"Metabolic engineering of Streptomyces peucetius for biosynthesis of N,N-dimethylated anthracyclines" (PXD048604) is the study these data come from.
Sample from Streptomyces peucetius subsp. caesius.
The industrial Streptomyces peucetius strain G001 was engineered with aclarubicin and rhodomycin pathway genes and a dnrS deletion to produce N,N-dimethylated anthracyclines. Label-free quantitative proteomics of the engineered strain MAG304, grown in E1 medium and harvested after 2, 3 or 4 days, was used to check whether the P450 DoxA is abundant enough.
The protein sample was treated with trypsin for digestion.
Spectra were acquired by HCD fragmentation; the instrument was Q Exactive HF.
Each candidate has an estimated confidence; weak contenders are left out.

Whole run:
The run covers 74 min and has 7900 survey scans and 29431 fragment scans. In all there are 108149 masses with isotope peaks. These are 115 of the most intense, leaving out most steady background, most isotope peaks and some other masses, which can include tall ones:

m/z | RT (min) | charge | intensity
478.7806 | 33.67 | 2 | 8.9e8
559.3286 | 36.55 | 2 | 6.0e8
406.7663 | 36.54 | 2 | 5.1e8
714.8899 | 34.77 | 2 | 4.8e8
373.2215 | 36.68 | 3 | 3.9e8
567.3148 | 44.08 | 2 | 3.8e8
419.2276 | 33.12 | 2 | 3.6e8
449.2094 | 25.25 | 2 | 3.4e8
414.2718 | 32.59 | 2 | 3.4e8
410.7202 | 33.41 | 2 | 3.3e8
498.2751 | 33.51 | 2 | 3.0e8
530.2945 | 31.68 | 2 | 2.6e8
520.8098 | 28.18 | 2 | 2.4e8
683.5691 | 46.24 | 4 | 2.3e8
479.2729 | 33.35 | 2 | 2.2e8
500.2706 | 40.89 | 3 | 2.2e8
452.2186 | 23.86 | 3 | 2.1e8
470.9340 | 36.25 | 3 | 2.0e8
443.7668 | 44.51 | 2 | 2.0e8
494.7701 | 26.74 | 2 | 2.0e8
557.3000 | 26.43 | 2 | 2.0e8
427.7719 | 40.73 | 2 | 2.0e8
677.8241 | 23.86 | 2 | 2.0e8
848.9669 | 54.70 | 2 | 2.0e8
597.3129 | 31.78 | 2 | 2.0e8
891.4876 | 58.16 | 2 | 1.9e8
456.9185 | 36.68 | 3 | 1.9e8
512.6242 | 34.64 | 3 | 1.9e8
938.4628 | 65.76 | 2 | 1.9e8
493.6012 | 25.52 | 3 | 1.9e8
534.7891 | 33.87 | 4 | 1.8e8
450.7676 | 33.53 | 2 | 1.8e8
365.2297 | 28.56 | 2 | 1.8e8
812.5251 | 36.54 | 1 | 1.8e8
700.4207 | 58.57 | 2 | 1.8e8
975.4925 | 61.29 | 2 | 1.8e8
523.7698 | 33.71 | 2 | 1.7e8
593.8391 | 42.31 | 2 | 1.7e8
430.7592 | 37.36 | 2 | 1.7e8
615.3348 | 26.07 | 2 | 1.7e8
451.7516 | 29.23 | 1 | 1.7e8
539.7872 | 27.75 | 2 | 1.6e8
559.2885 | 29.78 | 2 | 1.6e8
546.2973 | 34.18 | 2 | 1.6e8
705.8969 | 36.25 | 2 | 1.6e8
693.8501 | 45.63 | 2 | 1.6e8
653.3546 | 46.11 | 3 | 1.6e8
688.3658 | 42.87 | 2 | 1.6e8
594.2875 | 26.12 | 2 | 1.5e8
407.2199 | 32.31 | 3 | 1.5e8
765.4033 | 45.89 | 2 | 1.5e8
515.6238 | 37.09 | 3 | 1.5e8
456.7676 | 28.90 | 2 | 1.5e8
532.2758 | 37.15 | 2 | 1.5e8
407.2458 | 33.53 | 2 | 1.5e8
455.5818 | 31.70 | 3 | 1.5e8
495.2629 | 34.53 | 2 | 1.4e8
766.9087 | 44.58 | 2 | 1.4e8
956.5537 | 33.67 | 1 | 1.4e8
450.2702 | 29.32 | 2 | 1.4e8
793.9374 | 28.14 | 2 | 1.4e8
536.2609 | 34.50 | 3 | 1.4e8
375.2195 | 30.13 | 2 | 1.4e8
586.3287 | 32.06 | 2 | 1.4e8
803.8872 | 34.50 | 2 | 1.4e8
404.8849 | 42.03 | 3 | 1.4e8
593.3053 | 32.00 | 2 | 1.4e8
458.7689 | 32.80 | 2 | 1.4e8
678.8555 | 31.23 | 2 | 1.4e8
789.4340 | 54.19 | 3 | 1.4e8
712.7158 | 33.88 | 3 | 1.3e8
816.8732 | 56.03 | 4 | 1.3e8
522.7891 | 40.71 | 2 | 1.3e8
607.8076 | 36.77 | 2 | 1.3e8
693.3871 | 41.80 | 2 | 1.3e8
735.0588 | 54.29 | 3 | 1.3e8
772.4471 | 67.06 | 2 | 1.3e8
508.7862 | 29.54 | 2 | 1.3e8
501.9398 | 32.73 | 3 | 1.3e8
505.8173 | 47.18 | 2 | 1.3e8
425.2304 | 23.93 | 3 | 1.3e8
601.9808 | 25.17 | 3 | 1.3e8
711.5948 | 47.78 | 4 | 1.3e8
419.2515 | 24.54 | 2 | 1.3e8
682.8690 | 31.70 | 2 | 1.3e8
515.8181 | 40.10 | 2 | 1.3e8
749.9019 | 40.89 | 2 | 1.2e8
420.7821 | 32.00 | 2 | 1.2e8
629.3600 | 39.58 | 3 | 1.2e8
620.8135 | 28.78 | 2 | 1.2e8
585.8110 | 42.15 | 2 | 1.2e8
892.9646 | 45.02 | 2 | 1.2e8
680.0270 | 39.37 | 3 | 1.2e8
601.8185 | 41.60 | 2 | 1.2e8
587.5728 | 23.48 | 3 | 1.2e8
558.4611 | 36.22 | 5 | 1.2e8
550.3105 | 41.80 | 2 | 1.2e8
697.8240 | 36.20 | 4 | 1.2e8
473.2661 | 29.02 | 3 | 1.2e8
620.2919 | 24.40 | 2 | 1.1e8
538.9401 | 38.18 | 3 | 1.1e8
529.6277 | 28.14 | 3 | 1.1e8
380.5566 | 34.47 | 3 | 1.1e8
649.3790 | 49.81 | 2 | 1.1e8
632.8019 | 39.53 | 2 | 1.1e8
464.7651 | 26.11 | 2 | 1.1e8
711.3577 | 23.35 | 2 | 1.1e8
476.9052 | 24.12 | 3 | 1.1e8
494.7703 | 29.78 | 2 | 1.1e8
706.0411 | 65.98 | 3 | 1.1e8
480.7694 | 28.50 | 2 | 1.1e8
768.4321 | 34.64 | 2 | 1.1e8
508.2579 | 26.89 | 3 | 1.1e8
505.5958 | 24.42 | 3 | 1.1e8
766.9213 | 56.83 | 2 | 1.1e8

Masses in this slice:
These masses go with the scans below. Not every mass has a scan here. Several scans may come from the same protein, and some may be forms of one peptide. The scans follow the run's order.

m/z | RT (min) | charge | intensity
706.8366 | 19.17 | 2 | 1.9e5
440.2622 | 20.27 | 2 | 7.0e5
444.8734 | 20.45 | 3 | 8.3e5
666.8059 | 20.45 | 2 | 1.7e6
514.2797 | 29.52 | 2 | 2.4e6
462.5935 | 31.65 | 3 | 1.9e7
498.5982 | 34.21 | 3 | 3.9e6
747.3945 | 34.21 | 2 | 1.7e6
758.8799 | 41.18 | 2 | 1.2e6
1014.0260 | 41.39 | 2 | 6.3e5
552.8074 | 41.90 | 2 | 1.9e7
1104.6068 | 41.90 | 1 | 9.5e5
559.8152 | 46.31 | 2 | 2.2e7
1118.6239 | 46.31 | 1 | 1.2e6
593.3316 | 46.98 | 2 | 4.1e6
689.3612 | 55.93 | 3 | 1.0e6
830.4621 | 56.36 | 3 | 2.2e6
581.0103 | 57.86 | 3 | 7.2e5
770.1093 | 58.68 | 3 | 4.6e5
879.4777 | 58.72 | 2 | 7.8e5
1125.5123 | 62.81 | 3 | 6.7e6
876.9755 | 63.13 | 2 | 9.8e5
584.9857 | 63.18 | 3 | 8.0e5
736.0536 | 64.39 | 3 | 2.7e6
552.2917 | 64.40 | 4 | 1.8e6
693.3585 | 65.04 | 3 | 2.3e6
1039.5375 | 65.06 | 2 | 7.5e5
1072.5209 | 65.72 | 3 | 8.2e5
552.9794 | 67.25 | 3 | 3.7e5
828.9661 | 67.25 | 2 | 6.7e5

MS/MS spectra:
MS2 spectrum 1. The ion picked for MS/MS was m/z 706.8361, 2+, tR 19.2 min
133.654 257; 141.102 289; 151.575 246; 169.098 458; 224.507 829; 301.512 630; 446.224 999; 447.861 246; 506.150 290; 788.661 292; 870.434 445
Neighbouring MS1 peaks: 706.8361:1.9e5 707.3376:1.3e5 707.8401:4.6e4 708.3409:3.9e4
Peptide candidates:
1. APTSDAPNAAAPSDK, probability 0.60
Explained peaks:
- 446.224: y4
- 870.434: y9
- 169.098: b2
- 141.102: a2

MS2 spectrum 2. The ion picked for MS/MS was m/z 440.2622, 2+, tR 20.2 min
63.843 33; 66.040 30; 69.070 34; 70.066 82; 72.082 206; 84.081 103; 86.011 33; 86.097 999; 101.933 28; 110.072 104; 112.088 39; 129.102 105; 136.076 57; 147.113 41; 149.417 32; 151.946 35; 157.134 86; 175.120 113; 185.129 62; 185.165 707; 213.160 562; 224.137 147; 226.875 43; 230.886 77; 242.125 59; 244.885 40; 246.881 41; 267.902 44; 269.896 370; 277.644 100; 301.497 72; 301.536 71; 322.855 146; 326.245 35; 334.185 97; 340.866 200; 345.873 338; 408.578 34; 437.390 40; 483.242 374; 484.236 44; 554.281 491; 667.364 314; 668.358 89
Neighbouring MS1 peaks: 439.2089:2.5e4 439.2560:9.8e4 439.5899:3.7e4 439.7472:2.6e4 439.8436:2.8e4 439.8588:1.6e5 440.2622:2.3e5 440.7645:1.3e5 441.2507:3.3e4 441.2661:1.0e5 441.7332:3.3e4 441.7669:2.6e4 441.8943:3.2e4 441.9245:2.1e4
Peptide candidates:
1. IVIAGGHGR, probability 0.90
Explained peaks:
- 175.120: y1
- 483.242: y5
- 242.125: y5(2+)
- 554.281: y6
- 277.644: y6(2+)
- 667.364: y7
- 334.185: y7(2+)
- 213.160: b2
- 326.245: b3
- 185.165: a2
- 157.134: internal IA-28
- 185.129: internal IA
- 72.082: imm(V)
- 86.097: imm(L/I)
- 110.072: imm(H)
- 112.088: imm(R-17)

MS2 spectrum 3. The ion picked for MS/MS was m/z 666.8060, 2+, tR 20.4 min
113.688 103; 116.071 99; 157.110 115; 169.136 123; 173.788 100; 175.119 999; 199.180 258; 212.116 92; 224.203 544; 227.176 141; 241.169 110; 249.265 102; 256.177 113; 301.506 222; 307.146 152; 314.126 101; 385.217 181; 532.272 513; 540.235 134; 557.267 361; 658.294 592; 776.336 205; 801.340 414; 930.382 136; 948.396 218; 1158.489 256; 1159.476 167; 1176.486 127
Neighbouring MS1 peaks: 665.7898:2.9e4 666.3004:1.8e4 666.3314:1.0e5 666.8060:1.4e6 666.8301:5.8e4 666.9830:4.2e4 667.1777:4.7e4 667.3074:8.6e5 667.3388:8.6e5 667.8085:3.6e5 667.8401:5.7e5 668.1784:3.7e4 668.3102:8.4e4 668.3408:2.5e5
Peptide candidates:
1. RVEGDEDELDR, probability 0.99
Protein: a variant or close relative of S-adenosylmethionine synthase (samII, Q05H71)
Explained peaks:
- 175.119: y1
- 532.272: y4
- 776.336: y6
- 948.396: y8
- 1176.486: y10
- 256.177: b2
- 385.217: b3
- 557.267: b5
- 801.340: b7
- 930.382: b8
- 1158.489: b10
- 157.110: y1-18
- 1159.476: y10-17
- 540.235: b5-17
- 658.294: p-17(2+)

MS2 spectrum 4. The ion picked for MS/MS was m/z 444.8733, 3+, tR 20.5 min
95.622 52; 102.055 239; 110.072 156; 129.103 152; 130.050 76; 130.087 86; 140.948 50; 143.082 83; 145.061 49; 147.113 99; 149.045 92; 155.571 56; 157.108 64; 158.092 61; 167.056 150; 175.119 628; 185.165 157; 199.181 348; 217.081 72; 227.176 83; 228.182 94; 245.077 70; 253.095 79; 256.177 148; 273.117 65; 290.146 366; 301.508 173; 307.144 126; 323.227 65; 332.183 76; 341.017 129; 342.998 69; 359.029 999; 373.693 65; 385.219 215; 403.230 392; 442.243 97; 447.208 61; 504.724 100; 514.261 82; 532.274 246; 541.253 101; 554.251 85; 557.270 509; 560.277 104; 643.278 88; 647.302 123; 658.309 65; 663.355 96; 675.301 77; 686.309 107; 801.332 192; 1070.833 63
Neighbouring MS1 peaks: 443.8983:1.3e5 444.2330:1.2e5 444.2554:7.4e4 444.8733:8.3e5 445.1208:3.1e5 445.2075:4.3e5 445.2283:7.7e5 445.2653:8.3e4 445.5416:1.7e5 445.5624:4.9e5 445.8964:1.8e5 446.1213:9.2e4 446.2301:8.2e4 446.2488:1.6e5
The same neutral mass as scan 3, in a different charge state and at about the same time. Recurring here: that scan's b2, b3, b5, b7, y1 and y4.
Peptide candidates:
1. RVEGDEDELDR, probability 0.99
Protein: a variant or close relative of S-adenosylmethionine synthase (samII, Q05H71)
Explained peaks:
- 175.119: y1
- 290.146: y2
- 403.230: y3
- 532.274: y4
- 647.302: y5
- 256.177: b2
- 385.219: b3
- 442.243: b4
- 557.270: b5
- 686.309: b6
- 801.332: b7
- 157.108: y1-18
- 158.092: y1-17
- 273.117: y2-17
- 514.261: y4-18
- 228.182: a2
- 217.081: internal DE-28
- 245.077: internal DE
- 102.055: imm(E)

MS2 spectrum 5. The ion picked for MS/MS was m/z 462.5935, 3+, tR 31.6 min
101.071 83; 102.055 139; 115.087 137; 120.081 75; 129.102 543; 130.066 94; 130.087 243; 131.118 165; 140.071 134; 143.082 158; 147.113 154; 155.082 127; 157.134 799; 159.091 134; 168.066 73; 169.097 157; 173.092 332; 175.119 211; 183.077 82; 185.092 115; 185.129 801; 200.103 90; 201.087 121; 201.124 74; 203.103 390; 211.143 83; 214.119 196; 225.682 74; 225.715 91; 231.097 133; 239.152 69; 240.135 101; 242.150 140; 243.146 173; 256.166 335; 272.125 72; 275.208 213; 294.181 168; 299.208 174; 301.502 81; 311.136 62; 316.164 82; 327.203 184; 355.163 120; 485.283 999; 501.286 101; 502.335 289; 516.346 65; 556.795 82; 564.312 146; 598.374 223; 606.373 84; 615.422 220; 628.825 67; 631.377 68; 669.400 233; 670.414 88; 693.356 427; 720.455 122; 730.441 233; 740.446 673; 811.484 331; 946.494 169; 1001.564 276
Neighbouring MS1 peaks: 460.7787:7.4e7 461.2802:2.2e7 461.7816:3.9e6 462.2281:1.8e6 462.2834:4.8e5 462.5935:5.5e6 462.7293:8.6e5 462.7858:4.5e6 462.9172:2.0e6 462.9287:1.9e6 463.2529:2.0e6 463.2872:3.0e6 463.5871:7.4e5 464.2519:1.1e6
Peptide candidates: unassigned

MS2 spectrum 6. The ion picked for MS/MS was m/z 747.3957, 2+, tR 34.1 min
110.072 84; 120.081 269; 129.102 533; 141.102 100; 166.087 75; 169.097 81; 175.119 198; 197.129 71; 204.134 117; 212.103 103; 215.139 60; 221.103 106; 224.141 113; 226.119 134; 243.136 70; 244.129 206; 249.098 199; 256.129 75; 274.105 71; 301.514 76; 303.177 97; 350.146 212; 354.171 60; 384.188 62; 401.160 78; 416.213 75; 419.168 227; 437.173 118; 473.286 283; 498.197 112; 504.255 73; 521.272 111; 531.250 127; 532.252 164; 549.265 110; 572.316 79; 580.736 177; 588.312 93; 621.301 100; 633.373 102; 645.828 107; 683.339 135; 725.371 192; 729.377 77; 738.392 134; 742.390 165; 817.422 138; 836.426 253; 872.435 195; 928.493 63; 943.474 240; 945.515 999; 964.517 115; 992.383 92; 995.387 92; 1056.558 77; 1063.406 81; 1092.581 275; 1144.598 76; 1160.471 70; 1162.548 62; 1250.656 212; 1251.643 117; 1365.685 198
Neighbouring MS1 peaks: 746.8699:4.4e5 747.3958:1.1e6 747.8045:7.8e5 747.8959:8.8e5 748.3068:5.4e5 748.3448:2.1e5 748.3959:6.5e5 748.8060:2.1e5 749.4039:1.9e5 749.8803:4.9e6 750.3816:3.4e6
Peptide candidates:
1. KDGTFPYLRPDGK, probability 0.99
Protein: a variant or close relative of S-adenosylmethionine synthase (samII, Q05H71)
Explained peaks:
- 204.134: y2
- 416.213: y4
- 572.316: y5
- 945.515: y8
- 1092.581: y9
- 1250.656: y11
- 1365.685: y12
- 683.339: y12(2+)
- 244.129: b2
- 549.265: b5
- 588.312: b10(2+)
- 645.828: b11(2+)
- 129.102: y1-18
- 928.493: y8-17
- 226.119: b2-18
- 384.188: b4-18
- 531.250: b5-18
- 521.272: a5
- 738.392: p-18(2+)
- 274.105: internal DGT
- 742.390: internal PYLRPD
- 120.081: imm(F)

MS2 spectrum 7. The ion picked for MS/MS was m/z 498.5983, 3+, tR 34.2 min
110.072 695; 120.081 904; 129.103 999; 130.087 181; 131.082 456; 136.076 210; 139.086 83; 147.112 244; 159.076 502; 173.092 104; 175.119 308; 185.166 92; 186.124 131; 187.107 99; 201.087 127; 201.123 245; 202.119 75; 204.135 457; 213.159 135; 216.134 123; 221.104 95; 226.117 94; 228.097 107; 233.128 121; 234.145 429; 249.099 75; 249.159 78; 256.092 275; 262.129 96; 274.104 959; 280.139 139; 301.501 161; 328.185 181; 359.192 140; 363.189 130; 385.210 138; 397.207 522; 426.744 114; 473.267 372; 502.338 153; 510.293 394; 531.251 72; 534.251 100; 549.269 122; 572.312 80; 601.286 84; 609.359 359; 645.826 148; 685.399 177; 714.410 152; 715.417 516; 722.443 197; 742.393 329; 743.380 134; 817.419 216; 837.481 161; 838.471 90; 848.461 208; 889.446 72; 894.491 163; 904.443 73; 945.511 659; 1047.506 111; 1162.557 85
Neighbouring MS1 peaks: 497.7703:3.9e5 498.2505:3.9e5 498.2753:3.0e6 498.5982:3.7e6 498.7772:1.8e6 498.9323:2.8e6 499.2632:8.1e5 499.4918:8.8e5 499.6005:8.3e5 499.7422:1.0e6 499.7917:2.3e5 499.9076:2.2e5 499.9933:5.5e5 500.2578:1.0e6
The same neutral mass as scan 6, at another charge and at about the same time. Shared peaks include scan 6's b5, b11(2+), y2, y5 and y8.
Peptide candidates:
1. KDGTFPYLRPDGK, probability 0.99
Protein: a variant or close relative of S-adenosylmethionine synthase (samII, Q05H71)
Explained peaks:
- 147.112: y1
- 204.135: y2
- 572.312: y5
- 685.399: y6
- 848.461: y7
- 945.511: y8
- 473.267: y8(2+)
- 549.269: b5
- 645.826: b11(2+)
- 129.103: y1-18
- 130.087: y1-17
- 186.124: y2-18
- 187.107: y2-17
- 226.117: b2-18
- 531.251: b5-18
- 904.443: b8-18
- 216.134: a2
- 120.081: imm(F)
- 136.076: imm(Y)
Likely co-fragmented peptide: TGDIVLYSK (2+), giving b2 159.076, y2 234.145, b3 274.104, y3 397.207, y4 510.293, y5 609.359, y6 722.443, y8 894.491

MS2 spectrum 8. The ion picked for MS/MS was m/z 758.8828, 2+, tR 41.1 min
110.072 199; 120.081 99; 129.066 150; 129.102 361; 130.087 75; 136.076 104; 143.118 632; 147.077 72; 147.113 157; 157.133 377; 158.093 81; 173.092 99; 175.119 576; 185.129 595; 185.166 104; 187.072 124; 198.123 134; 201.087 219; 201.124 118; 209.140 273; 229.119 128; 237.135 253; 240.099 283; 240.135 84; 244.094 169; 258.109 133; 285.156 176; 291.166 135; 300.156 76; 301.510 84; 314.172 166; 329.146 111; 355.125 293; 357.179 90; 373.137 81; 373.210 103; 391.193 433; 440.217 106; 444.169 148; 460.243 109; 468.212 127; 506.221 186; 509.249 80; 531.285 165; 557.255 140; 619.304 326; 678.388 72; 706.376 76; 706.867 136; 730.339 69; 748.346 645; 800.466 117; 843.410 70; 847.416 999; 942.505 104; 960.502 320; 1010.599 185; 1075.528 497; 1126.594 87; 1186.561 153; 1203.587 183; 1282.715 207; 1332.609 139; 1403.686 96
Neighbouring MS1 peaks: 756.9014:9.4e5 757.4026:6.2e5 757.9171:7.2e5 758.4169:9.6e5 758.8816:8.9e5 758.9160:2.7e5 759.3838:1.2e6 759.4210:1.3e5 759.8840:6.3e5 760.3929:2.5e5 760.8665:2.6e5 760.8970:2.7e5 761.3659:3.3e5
Peptide candidates:
1. IAEQDIVELDSER, probability 0.99
Explained peaks:
- 175.119: y1
- 391.193: y3
- 506.221: y4
- 619.304: y5
- 748.346: y6
- 847.416: y7
- 960.502: y8
- 1075.528: y9
- 1203.587: y10
- 185.129: b2
- 314.172: b3
- 557.255: b5
- 158.093: y1-17
- 730.339: y6-18
- 1186.561: y10-17
- 157.133: a2
- 173.092: internal AE-28
- 201.087: internal AE
- 201.124: internal DI-28
- 229.119: internal DI
- 240.099: internal EQ-18
- 244.094: internal QD
- 258.109: internal EQ
- 329.146: internal AEQ
- 355.125: internal EQD-18
- 357.179: internal QDI
- 373.137: internal EQD
- 444.169: internal AEQD

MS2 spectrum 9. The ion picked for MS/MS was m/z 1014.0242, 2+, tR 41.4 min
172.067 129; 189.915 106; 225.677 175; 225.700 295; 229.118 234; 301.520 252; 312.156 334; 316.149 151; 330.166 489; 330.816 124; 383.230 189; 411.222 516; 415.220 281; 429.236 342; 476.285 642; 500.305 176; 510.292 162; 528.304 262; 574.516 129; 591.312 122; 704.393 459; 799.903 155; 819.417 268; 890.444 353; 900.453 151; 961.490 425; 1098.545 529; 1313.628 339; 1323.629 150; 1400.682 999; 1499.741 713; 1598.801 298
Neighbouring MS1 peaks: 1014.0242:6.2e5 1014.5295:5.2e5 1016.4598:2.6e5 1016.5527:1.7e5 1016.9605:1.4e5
Peptide candidates:
1. LDTVVVSSQHAADIDLTSR, probability 0.99
Protein: a variant or close relative of S-adenosylmethionine synthase (samII, Q05H71)
Explained peaks:
- 476.285: y4
- 591.312: y5
- 704.393: y6
- 819.417: y7
- 890.444: y8
- 961.490: y9
- 1098.545: y10
- 1313.628: y12
- 1400.682: y13
- 1499.741: y14
- 1598.801: y15
- 799.903: y15(2+)
- 229.118: b2
- 330.166: b3
- 429.236: b4
- 528.304: b5
- 1323.629: b13
- 312.156: b3-18
- 411.222: b4-18
- 510.292: b5-18
- 500.305: a5
- 316.149: internal DTV
- 415.220: internal DTVV

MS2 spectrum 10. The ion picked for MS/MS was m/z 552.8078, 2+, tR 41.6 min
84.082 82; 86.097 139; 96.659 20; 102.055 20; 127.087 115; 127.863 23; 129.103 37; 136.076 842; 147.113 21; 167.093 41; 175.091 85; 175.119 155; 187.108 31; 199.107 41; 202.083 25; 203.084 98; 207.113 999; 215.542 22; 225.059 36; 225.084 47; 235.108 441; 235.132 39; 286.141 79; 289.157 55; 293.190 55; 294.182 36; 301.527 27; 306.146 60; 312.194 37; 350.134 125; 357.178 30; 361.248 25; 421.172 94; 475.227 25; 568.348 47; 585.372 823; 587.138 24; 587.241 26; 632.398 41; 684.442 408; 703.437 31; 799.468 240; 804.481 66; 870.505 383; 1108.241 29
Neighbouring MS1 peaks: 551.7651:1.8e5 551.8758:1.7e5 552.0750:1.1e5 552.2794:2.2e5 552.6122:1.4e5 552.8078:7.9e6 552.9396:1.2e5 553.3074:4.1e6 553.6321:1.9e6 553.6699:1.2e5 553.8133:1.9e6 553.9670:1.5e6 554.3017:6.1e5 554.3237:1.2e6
Peptide candidates:
1. AYADVPTLVR, probability 0.99
Protein: a variant or close relative of S-adenosylmethionine synthase (samII, Q05H71)
Explained peaks:
- 175.119: y1
- 585.372: y5
- 293.190: y5(2+)
- 684.442: y6
- 799.468: y7
- 870.505: y8
- 235.108: b2
- 306.146: b3
- 421.172: b4
- 568.348: y5-17
- 207.113: a2
- 199.107: internal PT
- 286.141: internal ADV
- 294.182: internal PTL-18
- 312.194: internal PTL
- 350.134: internal YAD
- 86.097: imm(L/I)
- 136.076: imm(Y)

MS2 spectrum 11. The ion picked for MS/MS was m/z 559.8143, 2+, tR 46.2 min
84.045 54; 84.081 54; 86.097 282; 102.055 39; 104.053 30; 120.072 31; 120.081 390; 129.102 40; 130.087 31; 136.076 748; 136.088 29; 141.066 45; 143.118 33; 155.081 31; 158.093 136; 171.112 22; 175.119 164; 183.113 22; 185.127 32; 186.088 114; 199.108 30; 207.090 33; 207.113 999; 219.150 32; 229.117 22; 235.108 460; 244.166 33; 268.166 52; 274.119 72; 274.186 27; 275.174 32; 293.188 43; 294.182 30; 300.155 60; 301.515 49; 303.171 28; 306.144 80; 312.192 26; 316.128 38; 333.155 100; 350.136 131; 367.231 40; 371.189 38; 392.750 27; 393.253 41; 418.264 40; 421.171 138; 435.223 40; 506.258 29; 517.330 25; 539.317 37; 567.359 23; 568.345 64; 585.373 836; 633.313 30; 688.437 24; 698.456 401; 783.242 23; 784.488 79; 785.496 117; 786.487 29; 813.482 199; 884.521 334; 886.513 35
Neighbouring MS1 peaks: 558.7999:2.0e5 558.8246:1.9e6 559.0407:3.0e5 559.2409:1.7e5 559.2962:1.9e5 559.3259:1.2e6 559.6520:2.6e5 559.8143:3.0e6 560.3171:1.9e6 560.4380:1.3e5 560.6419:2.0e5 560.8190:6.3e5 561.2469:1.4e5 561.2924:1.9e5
Peptide candidates:
1. AYADIPTLVR, probability 0.99
Protein: S-adenosylmethionine synthase (samII, Q05H71)
Explained peaks:
- 175.119: y1
- 274.186: y2
- 585.373: y5
- 293.188: y5(2+)
- 698.456: y6
- 813.482: y7
- 884.521: y8
- 235.108: b2
- 306.144: b3
- 421.171: b4
- 158.093: y1-17
- 567.359: y5-18
- 568.345: y5-17
- 207.113: a2
- 171.112: internal PT-28
- 199.108: internal PT
- 229.117: internal DI
- 294.182: internal IPT-18
- 300.155: internal ADI
- 312.192: internal IPT
- 350.136: internal YAD
- 86.097: imm(L/I)
- 136.076: imm(Y)

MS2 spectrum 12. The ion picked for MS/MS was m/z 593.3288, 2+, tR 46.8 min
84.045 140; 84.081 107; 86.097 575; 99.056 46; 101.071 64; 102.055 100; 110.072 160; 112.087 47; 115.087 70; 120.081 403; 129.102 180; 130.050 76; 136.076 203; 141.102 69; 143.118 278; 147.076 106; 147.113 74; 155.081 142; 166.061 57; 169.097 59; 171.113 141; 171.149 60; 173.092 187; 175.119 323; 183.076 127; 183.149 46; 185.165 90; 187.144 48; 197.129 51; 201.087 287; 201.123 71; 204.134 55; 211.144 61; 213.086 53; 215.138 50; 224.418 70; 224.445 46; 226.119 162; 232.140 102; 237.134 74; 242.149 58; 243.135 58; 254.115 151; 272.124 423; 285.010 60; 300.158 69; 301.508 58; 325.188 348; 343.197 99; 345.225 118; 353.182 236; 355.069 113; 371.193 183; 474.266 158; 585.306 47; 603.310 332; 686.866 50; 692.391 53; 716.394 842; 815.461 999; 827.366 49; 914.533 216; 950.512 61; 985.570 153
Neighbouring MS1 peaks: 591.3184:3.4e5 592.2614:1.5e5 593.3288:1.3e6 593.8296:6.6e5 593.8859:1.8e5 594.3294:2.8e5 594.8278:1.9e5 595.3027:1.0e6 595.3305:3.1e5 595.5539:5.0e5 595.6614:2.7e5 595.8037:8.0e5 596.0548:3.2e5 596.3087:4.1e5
Peptide candidates:
1. EAAVVLEELGR, probability 0.99
Protein: Acyl-CoA/acyl-ACP dehydrogenase (OGH68_34465, A0ABY6IJV1)
Explained peaks:
- 175.119: y1
- 232.140: y2
- 345.225: y3
- 474.266: y4
- 603.310: y5
- 716.394: y6
- 815.461: y7
- 914.533: y8
- 985.570: y9
- 201.087: b2
- 272.124: b3
- 371.193: b4
- 183.076: b2-18
- 254.115: b3-18
- 353.182: b4-18
- 102.055: a1
- 173.092: a2
- 343.197: a4
- 143.118: internal AV-28
- 171.113: internal AV
- 215.138: internal LE-28
- 242.149: internal AAV
- 243.135: internal LE
- 300.158: internal ELG
- 84.045: imm(E-18)
- 86.097: imm(L/I)
- 112.087: imm(R-17)

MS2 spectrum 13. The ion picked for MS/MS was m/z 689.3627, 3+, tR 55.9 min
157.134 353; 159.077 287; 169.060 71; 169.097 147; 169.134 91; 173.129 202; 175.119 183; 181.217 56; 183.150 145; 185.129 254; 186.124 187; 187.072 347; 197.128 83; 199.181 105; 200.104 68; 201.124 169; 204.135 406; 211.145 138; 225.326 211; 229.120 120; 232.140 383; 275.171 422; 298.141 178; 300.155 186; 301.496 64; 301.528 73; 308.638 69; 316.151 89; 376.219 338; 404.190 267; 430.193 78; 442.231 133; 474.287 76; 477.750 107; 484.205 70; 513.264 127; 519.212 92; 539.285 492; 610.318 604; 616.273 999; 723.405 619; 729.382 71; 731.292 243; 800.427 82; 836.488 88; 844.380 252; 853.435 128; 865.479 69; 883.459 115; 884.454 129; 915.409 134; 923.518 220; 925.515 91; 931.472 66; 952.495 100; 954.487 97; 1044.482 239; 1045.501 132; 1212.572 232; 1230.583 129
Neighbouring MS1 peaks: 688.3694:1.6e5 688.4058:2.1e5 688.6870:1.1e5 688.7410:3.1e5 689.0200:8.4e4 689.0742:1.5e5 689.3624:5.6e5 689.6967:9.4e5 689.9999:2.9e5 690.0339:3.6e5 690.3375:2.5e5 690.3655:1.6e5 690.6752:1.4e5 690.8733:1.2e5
Peptide candidates: not identified

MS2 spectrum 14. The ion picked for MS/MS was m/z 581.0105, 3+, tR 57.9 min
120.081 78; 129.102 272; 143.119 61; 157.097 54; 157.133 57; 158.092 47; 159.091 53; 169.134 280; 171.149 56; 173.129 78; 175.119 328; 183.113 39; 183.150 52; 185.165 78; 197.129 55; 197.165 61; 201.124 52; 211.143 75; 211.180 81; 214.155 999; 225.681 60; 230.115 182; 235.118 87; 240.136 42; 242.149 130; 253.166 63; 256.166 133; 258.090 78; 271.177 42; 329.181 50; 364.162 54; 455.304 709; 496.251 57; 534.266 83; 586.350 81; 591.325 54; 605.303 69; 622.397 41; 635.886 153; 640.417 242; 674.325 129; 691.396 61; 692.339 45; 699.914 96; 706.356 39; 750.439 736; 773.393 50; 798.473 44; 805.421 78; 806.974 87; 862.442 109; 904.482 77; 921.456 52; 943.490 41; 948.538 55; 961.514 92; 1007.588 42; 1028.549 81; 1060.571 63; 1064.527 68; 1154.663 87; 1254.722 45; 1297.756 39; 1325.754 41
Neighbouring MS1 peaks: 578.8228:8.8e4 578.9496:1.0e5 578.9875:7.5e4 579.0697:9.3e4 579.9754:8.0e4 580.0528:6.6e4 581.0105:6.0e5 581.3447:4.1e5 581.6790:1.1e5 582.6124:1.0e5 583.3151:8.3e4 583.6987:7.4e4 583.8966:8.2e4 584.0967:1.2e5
Peptide candidates:
1. [Carbamidomethyl]-AITQVFDLRPAAIIR, probability 0.75
Protein: a variant or close relative of S-adenosylmethionine synthase (samII, Q05H71), if the peptide is right
Explained peaks:
- 175.119: y1
- 640.417: y6
- 455.304: y8(2+)
- 586.350: y10(2+)
- 635.886: y11(2+)
- 699.914: y12(2+)
- 750.439: y13(2+)
- 806.974: y14(2+)
- 242.149: b2
- 158.092: y1-17
- 271.177: y2-17
- 1154.663: y10-17
- 691.396: y12-17(2+)
- 798.473: y14-17(2+)
- 591.325: b10-17(2+)
- 214.155: a2
- 230.115: internal TQ
- 240.136: internal PAA
- 256.166: internal AAI
- 329.181: internal TQV
- 120.081: imm(F)

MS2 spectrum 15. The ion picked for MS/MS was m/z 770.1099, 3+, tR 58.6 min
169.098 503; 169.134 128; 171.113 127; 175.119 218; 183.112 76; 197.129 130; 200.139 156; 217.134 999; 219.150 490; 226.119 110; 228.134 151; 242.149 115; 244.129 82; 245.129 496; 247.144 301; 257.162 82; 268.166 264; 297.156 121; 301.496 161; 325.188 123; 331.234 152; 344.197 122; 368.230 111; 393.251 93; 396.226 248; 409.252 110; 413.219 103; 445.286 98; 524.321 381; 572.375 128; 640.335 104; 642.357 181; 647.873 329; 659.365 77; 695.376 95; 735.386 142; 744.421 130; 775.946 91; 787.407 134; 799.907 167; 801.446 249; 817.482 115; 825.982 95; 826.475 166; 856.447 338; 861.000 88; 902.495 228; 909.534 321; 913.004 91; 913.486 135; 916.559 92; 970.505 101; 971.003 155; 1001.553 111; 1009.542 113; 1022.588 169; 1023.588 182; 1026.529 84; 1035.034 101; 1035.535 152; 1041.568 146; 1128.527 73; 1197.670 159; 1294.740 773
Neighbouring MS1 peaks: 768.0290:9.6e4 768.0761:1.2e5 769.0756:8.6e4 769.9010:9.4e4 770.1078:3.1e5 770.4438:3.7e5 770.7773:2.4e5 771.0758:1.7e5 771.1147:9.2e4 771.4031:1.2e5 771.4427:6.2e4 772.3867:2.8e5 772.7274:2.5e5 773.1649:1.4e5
Peptide candidates:
1. VFPFPAVGAKPPVVTGGDAAVALK, probability 0.99
Explained peaks:
- 331.234: y3
- 572.375: y6
- 744.421: y8
- 801.446: y9
- 902.495: y10
- 1001.553: y11
- 1197.670: y13
- 1294.740: y14
- 647.873: y14(2+)
- 775.946: y17(2+)
- 861.000: y19(2+)
- 909.534: y20(2+)
- 247.144: b2
- 344.197: b3
- 659.365: b6
- 1022.588: y22-18(2+)
- 219.150: a2
- 228.134: internal AVG
- 242.149: internal AAV
- 257.162: internal GAK
- 268.166: internal PAV
- 325.188: internal PAVG
- 393.251: internal PPVV
- 396.226: internal PAVGA
- 413.219: internal PFPA
- 524.321: internal PAVGAK

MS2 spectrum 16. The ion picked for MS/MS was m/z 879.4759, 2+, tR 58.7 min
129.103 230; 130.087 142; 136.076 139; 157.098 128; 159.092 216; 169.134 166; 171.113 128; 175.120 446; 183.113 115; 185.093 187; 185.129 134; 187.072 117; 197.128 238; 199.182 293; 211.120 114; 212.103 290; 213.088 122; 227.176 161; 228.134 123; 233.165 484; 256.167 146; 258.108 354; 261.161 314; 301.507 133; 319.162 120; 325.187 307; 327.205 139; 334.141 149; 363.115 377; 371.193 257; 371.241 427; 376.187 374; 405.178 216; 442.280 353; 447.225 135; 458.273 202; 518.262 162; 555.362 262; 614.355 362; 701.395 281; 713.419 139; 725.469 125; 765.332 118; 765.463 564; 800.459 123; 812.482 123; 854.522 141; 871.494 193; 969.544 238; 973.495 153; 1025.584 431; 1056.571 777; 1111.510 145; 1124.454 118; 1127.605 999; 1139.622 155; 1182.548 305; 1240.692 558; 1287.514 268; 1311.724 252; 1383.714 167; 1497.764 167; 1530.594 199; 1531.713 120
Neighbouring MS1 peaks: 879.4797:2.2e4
Peptide candidates:
1. LFDAALASDEAVLAPVR, probability 0.99
Explained peaks:
- 175.120: y1
- 371.241: y3
- 442.280: y4
- 555.362: y5
- 725.469: y7
- 969.544: y9
- 1056.571: y10
- 1127.605: y11
- 1240.692: y12
- 1311.724: y13
- 261.161: b2
- 376.187: b3
- 447.225: b4
- 518.262: b5
- 233.165: a2
- 256.167: internal AAL
- 258.108: internal DAA
- 327.205: internal AALA
- 334.141: internal FDA
- 371.193: internal DAAL
- 405.178: internal FDAA

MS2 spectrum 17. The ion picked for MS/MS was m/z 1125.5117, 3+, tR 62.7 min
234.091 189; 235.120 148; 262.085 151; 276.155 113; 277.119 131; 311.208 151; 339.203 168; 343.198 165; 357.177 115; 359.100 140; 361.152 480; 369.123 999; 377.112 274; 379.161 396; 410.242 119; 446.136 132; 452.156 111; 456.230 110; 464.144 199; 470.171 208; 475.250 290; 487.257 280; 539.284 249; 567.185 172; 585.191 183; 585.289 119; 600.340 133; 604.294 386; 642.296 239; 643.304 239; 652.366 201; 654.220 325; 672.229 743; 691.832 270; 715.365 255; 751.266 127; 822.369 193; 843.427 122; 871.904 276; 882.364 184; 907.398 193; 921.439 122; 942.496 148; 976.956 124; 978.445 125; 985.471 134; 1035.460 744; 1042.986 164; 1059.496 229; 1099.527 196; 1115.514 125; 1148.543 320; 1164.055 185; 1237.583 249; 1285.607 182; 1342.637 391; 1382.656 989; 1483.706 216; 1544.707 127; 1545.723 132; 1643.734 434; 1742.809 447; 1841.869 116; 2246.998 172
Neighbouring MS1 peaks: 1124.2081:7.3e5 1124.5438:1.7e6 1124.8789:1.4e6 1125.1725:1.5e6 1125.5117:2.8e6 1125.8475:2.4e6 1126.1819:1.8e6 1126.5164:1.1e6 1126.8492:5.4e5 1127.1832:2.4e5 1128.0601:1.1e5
Peptide candidates:
1. EPC[Carbamidomethyl]TDSPLFELDQVVC[Carbamidomethyl]TPHLGASTDEAQEK selected as M+1, probability 0.90
Protein: D-3-phosphoglycerate dehydrogenase (serA, A0ABY6IC59)
Explained peaks:
- 276.155: y2
- 475.250: y4
- 604.294: y5
- 907.398: y8
- 978.445: y9
- 1035.460: y10
- 1148.543: y11
- 1285.607: y12
- 643.304: y12(2+)
- 1382.656: y13
- 691.832: y13(2+)
- 1483.706: y14
- 1643.734: y15
- 822.369: y15(2+)
- 1742.809: y16
- 871.904: y16(2+)
- 1841.869: y17
- 921.439: y17(2+)
- 985.471: y18(2+)
- 1042.986: y19(2+)
- 1099.527: y20(2+)
- 1164.055: y21(2+)
- 1237.583: y22(2+)
- 1342.637: y24(2+)
- 976.956: y18-17(2+)
- 369.123: b3-18
- 470.171: b4-18
- 585.191: b5-18
- 672.229: b6-18
- 882.364: b8-18
- 234.091: internal C[Carbamidomethyl]T-28
- 235.120: internal PH
- 262.085: internal C[Carbamidomethyl]T
- 277.119: internal FE
- 357.177: internal LDQ
- 359.100: internal C[Carbamidomethyl]TD-18
- 361.152: internal VC[Carbamidomethyl]T
- 377.112: internal C[Carbamidomethyl]TD
- 464.144: internal C[Carbamidomethyl]TDS
- 487.257: internal PLFE
- 600.340: internal PLFEL
- 715.365: internal PLFELD

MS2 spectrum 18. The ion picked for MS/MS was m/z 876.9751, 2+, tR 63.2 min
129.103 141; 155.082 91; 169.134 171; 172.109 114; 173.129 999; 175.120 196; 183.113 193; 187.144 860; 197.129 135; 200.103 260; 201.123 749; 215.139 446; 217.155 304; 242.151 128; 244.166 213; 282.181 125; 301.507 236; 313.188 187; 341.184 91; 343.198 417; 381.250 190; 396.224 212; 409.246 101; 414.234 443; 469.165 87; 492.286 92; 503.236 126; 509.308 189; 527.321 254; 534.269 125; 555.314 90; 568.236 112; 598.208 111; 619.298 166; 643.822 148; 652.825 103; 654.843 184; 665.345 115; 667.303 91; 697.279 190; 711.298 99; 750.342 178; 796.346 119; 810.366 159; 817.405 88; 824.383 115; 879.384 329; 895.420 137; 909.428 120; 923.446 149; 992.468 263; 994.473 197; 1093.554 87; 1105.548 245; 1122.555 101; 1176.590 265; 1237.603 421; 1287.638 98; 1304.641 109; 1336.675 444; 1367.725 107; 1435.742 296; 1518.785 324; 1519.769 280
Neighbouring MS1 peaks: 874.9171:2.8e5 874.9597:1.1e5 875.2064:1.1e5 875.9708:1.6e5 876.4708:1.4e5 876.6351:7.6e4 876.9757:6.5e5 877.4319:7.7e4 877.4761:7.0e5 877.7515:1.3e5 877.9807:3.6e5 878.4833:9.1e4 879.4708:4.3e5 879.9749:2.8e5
Peptide candidates:
1. TLQALLESEHDVVTVV, probability 0.99
Explained peaks:
- 217.155: y2
- 215.139: b2
- 343.198: b3
- 414.234: b4
- 527.321: b5
- 1237.603: b11
- 1336.675: b12
- 1435.742: b13
- 197.129: b2-18
- 396.224: b4-18
- 509.308: b5-18
- 1105.548: b10-17
- 1518.785: b14-18
- 1519.769: b14-17
- 187.144: a2
- 313.188: internal LQA
- 469.165: internal SEHD

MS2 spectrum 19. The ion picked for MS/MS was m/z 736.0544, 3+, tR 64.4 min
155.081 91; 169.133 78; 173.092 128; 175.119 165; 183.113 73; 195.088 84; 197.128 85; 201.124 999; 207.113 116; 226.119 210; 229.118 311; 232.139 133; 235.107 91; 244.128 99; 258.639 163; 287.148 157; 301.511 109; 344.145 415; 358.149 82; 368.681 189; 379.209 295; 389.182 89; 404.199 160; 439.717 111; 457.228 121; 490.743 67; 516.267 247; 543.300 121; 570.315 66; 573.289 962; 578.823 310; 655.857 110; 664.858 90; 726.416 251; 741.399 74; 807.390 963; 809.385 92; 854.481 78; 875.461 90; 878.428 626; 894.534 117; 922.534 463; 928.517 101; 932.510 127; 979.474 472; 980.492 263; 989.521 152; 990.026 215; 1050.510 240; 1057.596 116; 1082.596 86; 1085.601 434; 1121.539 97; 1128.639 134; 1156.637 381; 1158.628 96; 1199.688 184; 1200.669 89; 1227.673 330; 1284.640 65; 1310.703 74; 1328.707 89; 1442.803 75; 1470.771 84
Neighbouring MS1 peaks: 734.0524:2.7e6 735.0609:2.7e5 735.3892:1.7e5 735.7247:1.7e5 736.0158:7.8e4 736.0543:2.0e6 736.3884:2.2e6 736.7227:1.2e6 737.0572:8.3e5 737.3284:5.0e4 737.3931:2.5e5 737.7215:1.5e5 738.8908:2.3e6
Peptide candidates:
1. DLDLLRPVYAATAAYGHFGR, probability 0.99
Protein: a variant or close relative of S-adenosylmethionine synthase (samII, Q05H71)
Explained peaks:
- 175.119: y1
- 232.139: y2
- 379.209: y3
- 516.267: y4
- 258.639: y4(2+)
- 573.289: y5
- 287.148: y5(2+)
- 368.681: y6(2+)
- 807.390: y7
- 404.199: y7(2+)
- 878.428: y8
- 439.717: y8(2+)
- 979.474: y9
- 1050.510: y10
- 1121.539: y11
- 875.461: y16(2+)
- 989.521: y18(2+)
- 229.118: b2
- 344.145: b3
- 457.228: b4
- 570.315: b5
- 726.416: b6
- 922.534: b8
- 1085.601: b9
- 543.300: b9(2+)
- 1156.637: b10
- 578.823: b10(2+)
- 1227.673: b11
- 1328.707: b12
- 664.858: b12(2+)
- 1310.703: b12-18
- 655.857: b12-18(2+)
- 201.124: a2
- 1128.639: a10
- 155.081: internal AT-18
- 169.133: internal PV-28
- 173.092: internal AT
- 195.088: internal GH
- 197.128: internal PV
- 207.113: internal YA-28
- 226.119: internal AAT-18
- 235.107: internal YA
- 244.128: internal AAT
- 358.149: internal YGH
- 990.026: y18(2+)+i

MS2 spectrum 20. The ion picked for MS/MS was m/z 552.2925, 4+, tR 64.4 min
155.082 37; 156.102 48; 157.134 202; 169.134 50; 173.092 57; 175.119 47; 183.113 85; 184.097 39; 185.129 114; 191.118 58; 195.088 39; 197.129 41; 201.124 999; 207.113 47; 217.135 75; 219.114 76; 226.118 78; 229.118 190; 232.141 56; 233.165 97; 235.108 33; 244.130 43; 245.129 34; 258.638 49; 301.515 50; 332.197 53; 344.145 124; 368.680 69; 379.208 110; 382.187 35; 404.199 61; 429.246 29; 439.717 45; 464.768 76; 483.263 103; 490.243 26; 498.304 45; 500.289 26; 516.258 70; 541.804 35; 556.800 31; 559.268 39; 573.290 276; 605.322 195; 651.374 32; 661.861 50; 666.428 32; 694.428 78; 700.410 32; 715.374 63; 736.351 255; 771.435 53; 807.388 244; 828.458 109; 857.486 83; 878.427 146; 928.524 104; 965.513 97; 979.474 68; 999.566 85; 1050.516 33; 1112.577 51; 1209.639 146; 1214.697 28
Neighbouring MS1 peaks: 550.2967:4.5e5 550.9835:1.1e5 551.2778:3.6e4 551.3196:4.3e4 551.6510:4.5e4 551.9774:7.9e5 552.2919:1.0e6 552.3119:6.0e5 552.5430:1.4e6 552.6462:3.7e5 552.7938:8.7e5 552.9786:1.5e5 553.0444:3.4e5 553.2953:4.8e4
Same neutral mass as scan 19, in a different charge state and at about the same time. Shared peaks include that scan's y5, y6(2+), y7, y7(2+), y8, y8(2+), y9 and y10.
Peptide candidates:
1. DLDLLRPVYAATAAYGHFGR, probability 0.99
Protein: a variant or close relative of S-adenosylmethionine synthase (samII, Q05H71)
Explained peaks:
- 175.119: y1
- 232.141: y2
- 379.208: y3
- 258.638: y4(2+)
- 573.290: y5
- 736.351: y6
- 368.680: y6(2+)
- 807.388: y7
- 404.199: y7(2+)
- 878.427: y8
- 439.717: y8(2+)
- 979.474: y9
- 490.243: y9(2+)
- 1050.516: y10
- 229.118: b2
- 344.145: b3
- 201.124: a2
- 155.082: internal AT-18
- 169.134: internal PV-28
- 173.092: internal AT
- 195.088: internal GH
- 197.129: internal PV
- 207.113: internal YA-28
- 226.118: internal AAT-18
- 235.108: internal YA
- 244.130: internal AAT
- 498.304: internal DLLR

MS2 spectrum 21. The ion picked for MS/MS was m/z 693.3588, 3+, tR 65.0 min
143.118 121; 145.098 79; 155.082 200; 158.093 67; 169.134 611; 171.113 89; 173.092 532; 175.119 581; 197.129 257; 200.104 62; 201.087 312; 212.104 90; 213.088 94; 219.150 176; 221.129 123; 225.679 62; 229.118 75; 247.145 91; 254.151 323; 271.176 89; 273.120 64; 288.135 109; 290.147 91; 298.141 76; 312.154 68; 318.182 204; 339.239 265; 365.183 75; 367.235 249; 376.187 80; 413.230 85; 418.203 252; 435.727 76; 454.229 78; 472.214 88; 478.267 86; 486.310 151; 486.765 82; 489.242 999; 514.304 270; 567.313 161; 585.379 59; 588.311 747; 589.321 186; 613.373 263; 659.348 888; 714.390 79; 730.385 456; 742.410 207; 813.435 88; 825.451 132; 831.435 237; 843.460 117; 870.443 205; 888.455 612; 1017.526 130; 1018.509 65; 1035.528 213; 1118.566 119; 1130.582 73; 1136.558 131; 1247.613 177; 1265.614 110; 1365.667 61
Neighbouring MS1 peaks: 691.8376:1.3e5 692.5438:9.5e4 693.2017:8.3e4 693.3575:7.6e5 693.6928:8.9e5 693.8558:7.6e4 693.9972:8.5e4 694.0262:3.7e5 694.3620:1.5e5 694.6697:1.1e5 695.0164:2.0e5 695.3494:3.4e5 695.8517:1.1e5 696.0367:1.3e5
Peptide candidates:
1. AEPVGLFVETFGTAAVAQDR, probability 0.99
Protein: a variant or close relative of S-adenosylmethionine synthase (samII, Q05H71)
Explained peaks:
- 175.119: y1
- 290.147: y2
- 418.203: y3
- 489.242: y4
- 588.311: y5
- 659.348: y6
- 730.385: y7
- 831.435: y8
- 888.455: y9
- 1035.528: y10
- 1136.558: y11
- 1265.614: y12
- 201.087: b2
- 298.141: b3
- 454.229: b5
- 567.313: b6
- 714.390: b7
- 158.093: y1-17
- 273.120: y2-17
- 472.214: y4-17
- 870.443: y9-18
- 435.727: y9-18(2+)
- 1018.509: y10-17
- 1118.566: y11-18
- 173.092: a2
- 143.118: internal GL-28
- 169.134: internal PV-28
- 171.113: internal GL
- 197.129: internal PV
- 200.104: internal AQ
- 219.150: internal FV-28
- 229.118: internal VE
- 247.145: internal FV
- 254.151: internal PVG
- 318.182: internal GLF
- 367.235: internal PVGL
- 376.187: internal FVE
- 514.304: internal PVGLF
- 613.373: internal PVGLFV

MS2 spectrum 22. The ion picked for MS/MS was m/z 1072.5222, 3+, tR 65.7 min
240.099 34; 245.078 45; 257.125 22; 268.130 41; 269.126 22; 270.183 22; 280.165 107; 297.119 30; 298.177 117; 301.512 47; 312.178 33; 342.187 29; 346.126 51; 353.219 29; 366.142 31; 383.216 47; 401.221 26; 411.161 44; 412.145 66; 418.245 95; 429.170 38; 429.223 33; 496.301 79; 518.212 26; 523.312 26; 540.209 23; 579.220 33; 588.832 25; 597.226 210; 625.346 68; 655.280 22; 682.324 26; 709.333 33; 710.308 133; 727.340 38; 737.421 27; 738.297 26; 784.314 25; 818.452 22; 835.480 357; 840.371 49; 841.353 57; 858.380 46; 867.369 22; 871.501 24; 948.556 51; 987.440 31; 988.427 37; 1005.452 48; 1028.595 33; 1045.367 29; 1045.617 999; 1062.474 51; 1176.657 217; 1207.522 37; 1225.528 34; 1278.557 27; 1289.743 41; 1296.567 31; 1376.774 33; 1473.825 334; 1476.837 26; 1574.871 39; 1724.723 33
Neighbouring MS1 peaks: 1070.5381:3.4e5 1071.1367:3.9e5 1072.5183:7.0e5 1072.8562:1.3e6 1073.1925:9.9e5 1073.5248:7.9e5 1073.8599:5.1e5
Peptide candidates:
1. QGAGDQGLMFGYATDETPSLMPLPIELAHR, probability 0.99
Protein: a variant or close relative of S-adenosylmethionine synthase (samII, Q05H71)
Explained peaks:
- 312.178: y2
- 383.216: y3
- 496.301: y4
- 625.346: y5
- 835.480: y7
- 418.245: y7(2+)
- 948.556: y8
- 1045.617: y9
- 523.312: y9(2+)
- 1176.657: y10
- 588.832: y10(2+)
- 1289.743: y11
- 1376.774: y12
- 1473.825: y13
- 737.421: y13(2+)
- 1574.871: y14
- 257.125: b3
- 429.170: b5
- 727.340: b8
- 858.380: b9
- 1005.452: b10
- 1062.474: b11
- 1225.528: b12
- 1296.567: b13
- 818.452: y7-17
- 1028.595: y9-17
- 240.099: b3-17
- 297.119: b4-17
- 411.161: b5-18
- 412.145: b5-17
- 540.209: b6-17
- 597.226: b7-17
- 709.333: b8-18
- 710.308: b8-17
- 840.371: b9-18
- 841.353: b9-17
- 987.440: b10-18
- 988.427: b10-17
- 1207.522: b12-18
- 1278.557: b13-18
- 1724.723: b17-18
- 245.078: internal DE
- 280.165: internal PSL-18
- 298.177: internal PSL
- 342.187: internal LMP
- 346.126: internal TDE

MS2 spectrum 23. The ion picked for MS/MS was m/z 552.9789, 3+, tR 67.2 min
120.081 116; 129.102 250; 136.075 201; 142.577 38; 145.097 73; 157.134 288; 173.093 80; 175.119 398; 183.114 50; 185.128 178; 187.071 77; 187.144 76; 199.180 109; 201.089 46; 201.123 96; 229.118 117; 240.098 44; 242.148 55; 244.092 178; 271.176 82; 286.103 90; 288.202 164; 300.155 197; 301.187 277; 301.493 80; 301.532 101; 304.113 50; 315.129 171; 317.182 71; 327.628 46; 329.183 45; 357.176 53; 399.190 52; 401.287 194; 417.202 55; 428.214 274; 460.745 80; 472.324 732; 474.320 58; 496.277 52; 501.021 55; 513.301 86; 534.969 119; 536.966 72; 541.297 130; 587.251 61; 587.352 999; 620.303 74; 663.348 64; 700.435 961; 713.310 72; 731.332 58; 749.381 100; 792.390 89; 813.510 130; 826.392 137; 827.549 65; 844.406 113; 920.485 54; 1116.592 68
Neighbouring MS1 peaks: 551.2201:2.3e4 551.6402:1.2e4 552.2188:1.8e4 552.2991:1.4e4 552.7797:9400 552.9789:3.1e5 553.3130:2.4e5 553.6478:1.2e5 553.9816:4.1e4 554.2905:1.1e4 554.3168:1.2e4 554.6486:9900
Peptide candidates:
1. IADQISDTILDALLR, probability 0.99
Protein: S-adenosylmethionine synthase (samII, Q05H71)
Explained peaks:
- 175.119: y1
- 288.202: y2
- 401.287: y3
- 472.324: y4
- 587.352: y5
- 700.435: y6
- 813.510: y7
- 185.128: b2
- 300.155: b3
- 428.214: b4
- 541.297: b5
- 844.406: b8
- 271.176: y2-17
- 826.392: b8-18
- 157.134: a2
- 513.301: a5
- 183.114: internal IS-18
- 187.071: internal AD
- 201.123: internal IS
- 229.118: internal LD
- 242.148: internal QI
- 244.092: internal DQ
- 286.103: internal SDT-18
- 304.113: internal SDT
- 315.129: internal ADQ
- 329.183: internal QIS
- 357.176: internal DQI

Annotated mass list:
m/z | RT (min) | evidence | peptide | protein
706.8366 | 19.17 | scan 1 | APTSDAPNAAAPSDK (uncertain) | -
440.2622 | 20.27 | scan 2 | IVIAGGHGR | -
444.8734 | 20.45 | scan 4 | RVEGDEDELDR | a variant or close relative of samII
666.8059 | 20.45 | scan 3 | RVEGDEDELDR | a variant or close relative of samII
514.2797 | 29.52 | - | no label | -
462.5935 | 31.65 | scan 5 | no label | -
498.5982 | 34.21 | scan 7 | KDGTFPYLRPDGK | a variant or close relative of samII
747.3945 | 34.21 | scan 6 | KDGTFPYLRPDGK | a variant or close relative of samII
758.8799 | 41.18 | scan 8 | IAEQDIVELDSER | -
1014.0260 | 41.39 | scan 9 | LDTVVVSSQHAADIDLTSR | a variant or close relative of samII
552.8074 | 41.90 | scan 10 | AYADVPTLVR | a variant or close relative of samII
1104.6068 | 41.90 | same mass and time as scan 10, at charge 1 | AYADVPTLVR | a variant or close relative of samII
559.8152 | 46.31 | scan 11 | AYADIPTLVR | samII
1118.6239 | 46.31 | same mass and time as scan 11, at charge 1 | AYADIPTLVR | samII
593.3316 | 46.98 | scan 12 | EAAVVLEELGR | Acyl-CoA/acyl-ACP dehydrogenase (A0ABY6IJV1)
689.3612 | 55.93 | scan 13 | no label | -
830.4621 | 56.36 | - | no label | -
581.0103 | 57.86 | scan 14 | [Carbamidomethyl]-AITQVFDLRPAAIIR (uncertain) | a variant or close relative of samII, if the peptide is right
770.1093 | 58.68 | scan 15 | VFPFPAVGAKPPVVTGGDAAVALK | -
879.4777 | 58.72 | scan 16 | LFDAALASDEAVLAPVR | -
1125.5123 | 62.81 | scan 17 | EPC[Carbamidomethyl]TDSPLFELDQVVC[Carbamidomethyl]TPHLGASTDEAQEK selected as M+1 | serA
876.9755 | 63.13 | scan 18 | TLQALLESEHDVVTVV | -
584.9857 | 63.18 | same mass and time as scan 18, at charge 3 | TLQALLESEHDVVTVV | -
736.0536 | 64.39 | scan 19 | DLDLLRPVYAATAAYGHFGR | a variant or close relative of samII
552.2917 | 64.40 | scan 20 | DLDLLRPVYAATAAYGHFGR | a variant or close relative of samII
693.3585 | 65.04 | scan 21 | AEPVGLFVETFGTAAVAQDR | a variant or close relative of samII
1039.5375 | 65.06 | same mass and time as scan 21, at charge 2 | AEPVGLFVETFGTAAVAQDR | a variant or close relative of samII
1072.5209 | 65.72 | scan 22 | QGAGDQGLMFGYATDETPSLMPLPIELAHR | a variant or close relative of samII
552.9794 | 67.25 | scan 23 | IADQISDTILDALLR | samII
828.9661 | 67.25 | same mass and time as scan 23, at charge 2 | IADQISDTILDALLR | samII

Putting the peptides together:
- Scans 3, 4, 6, 7, 9, 10, 11, 19, 20, 21, 22 and 23: 9 peptides of S-adenosylmethionine synthase (samII, Q05H71) or of its close relatives. Scan 14 may belong here too.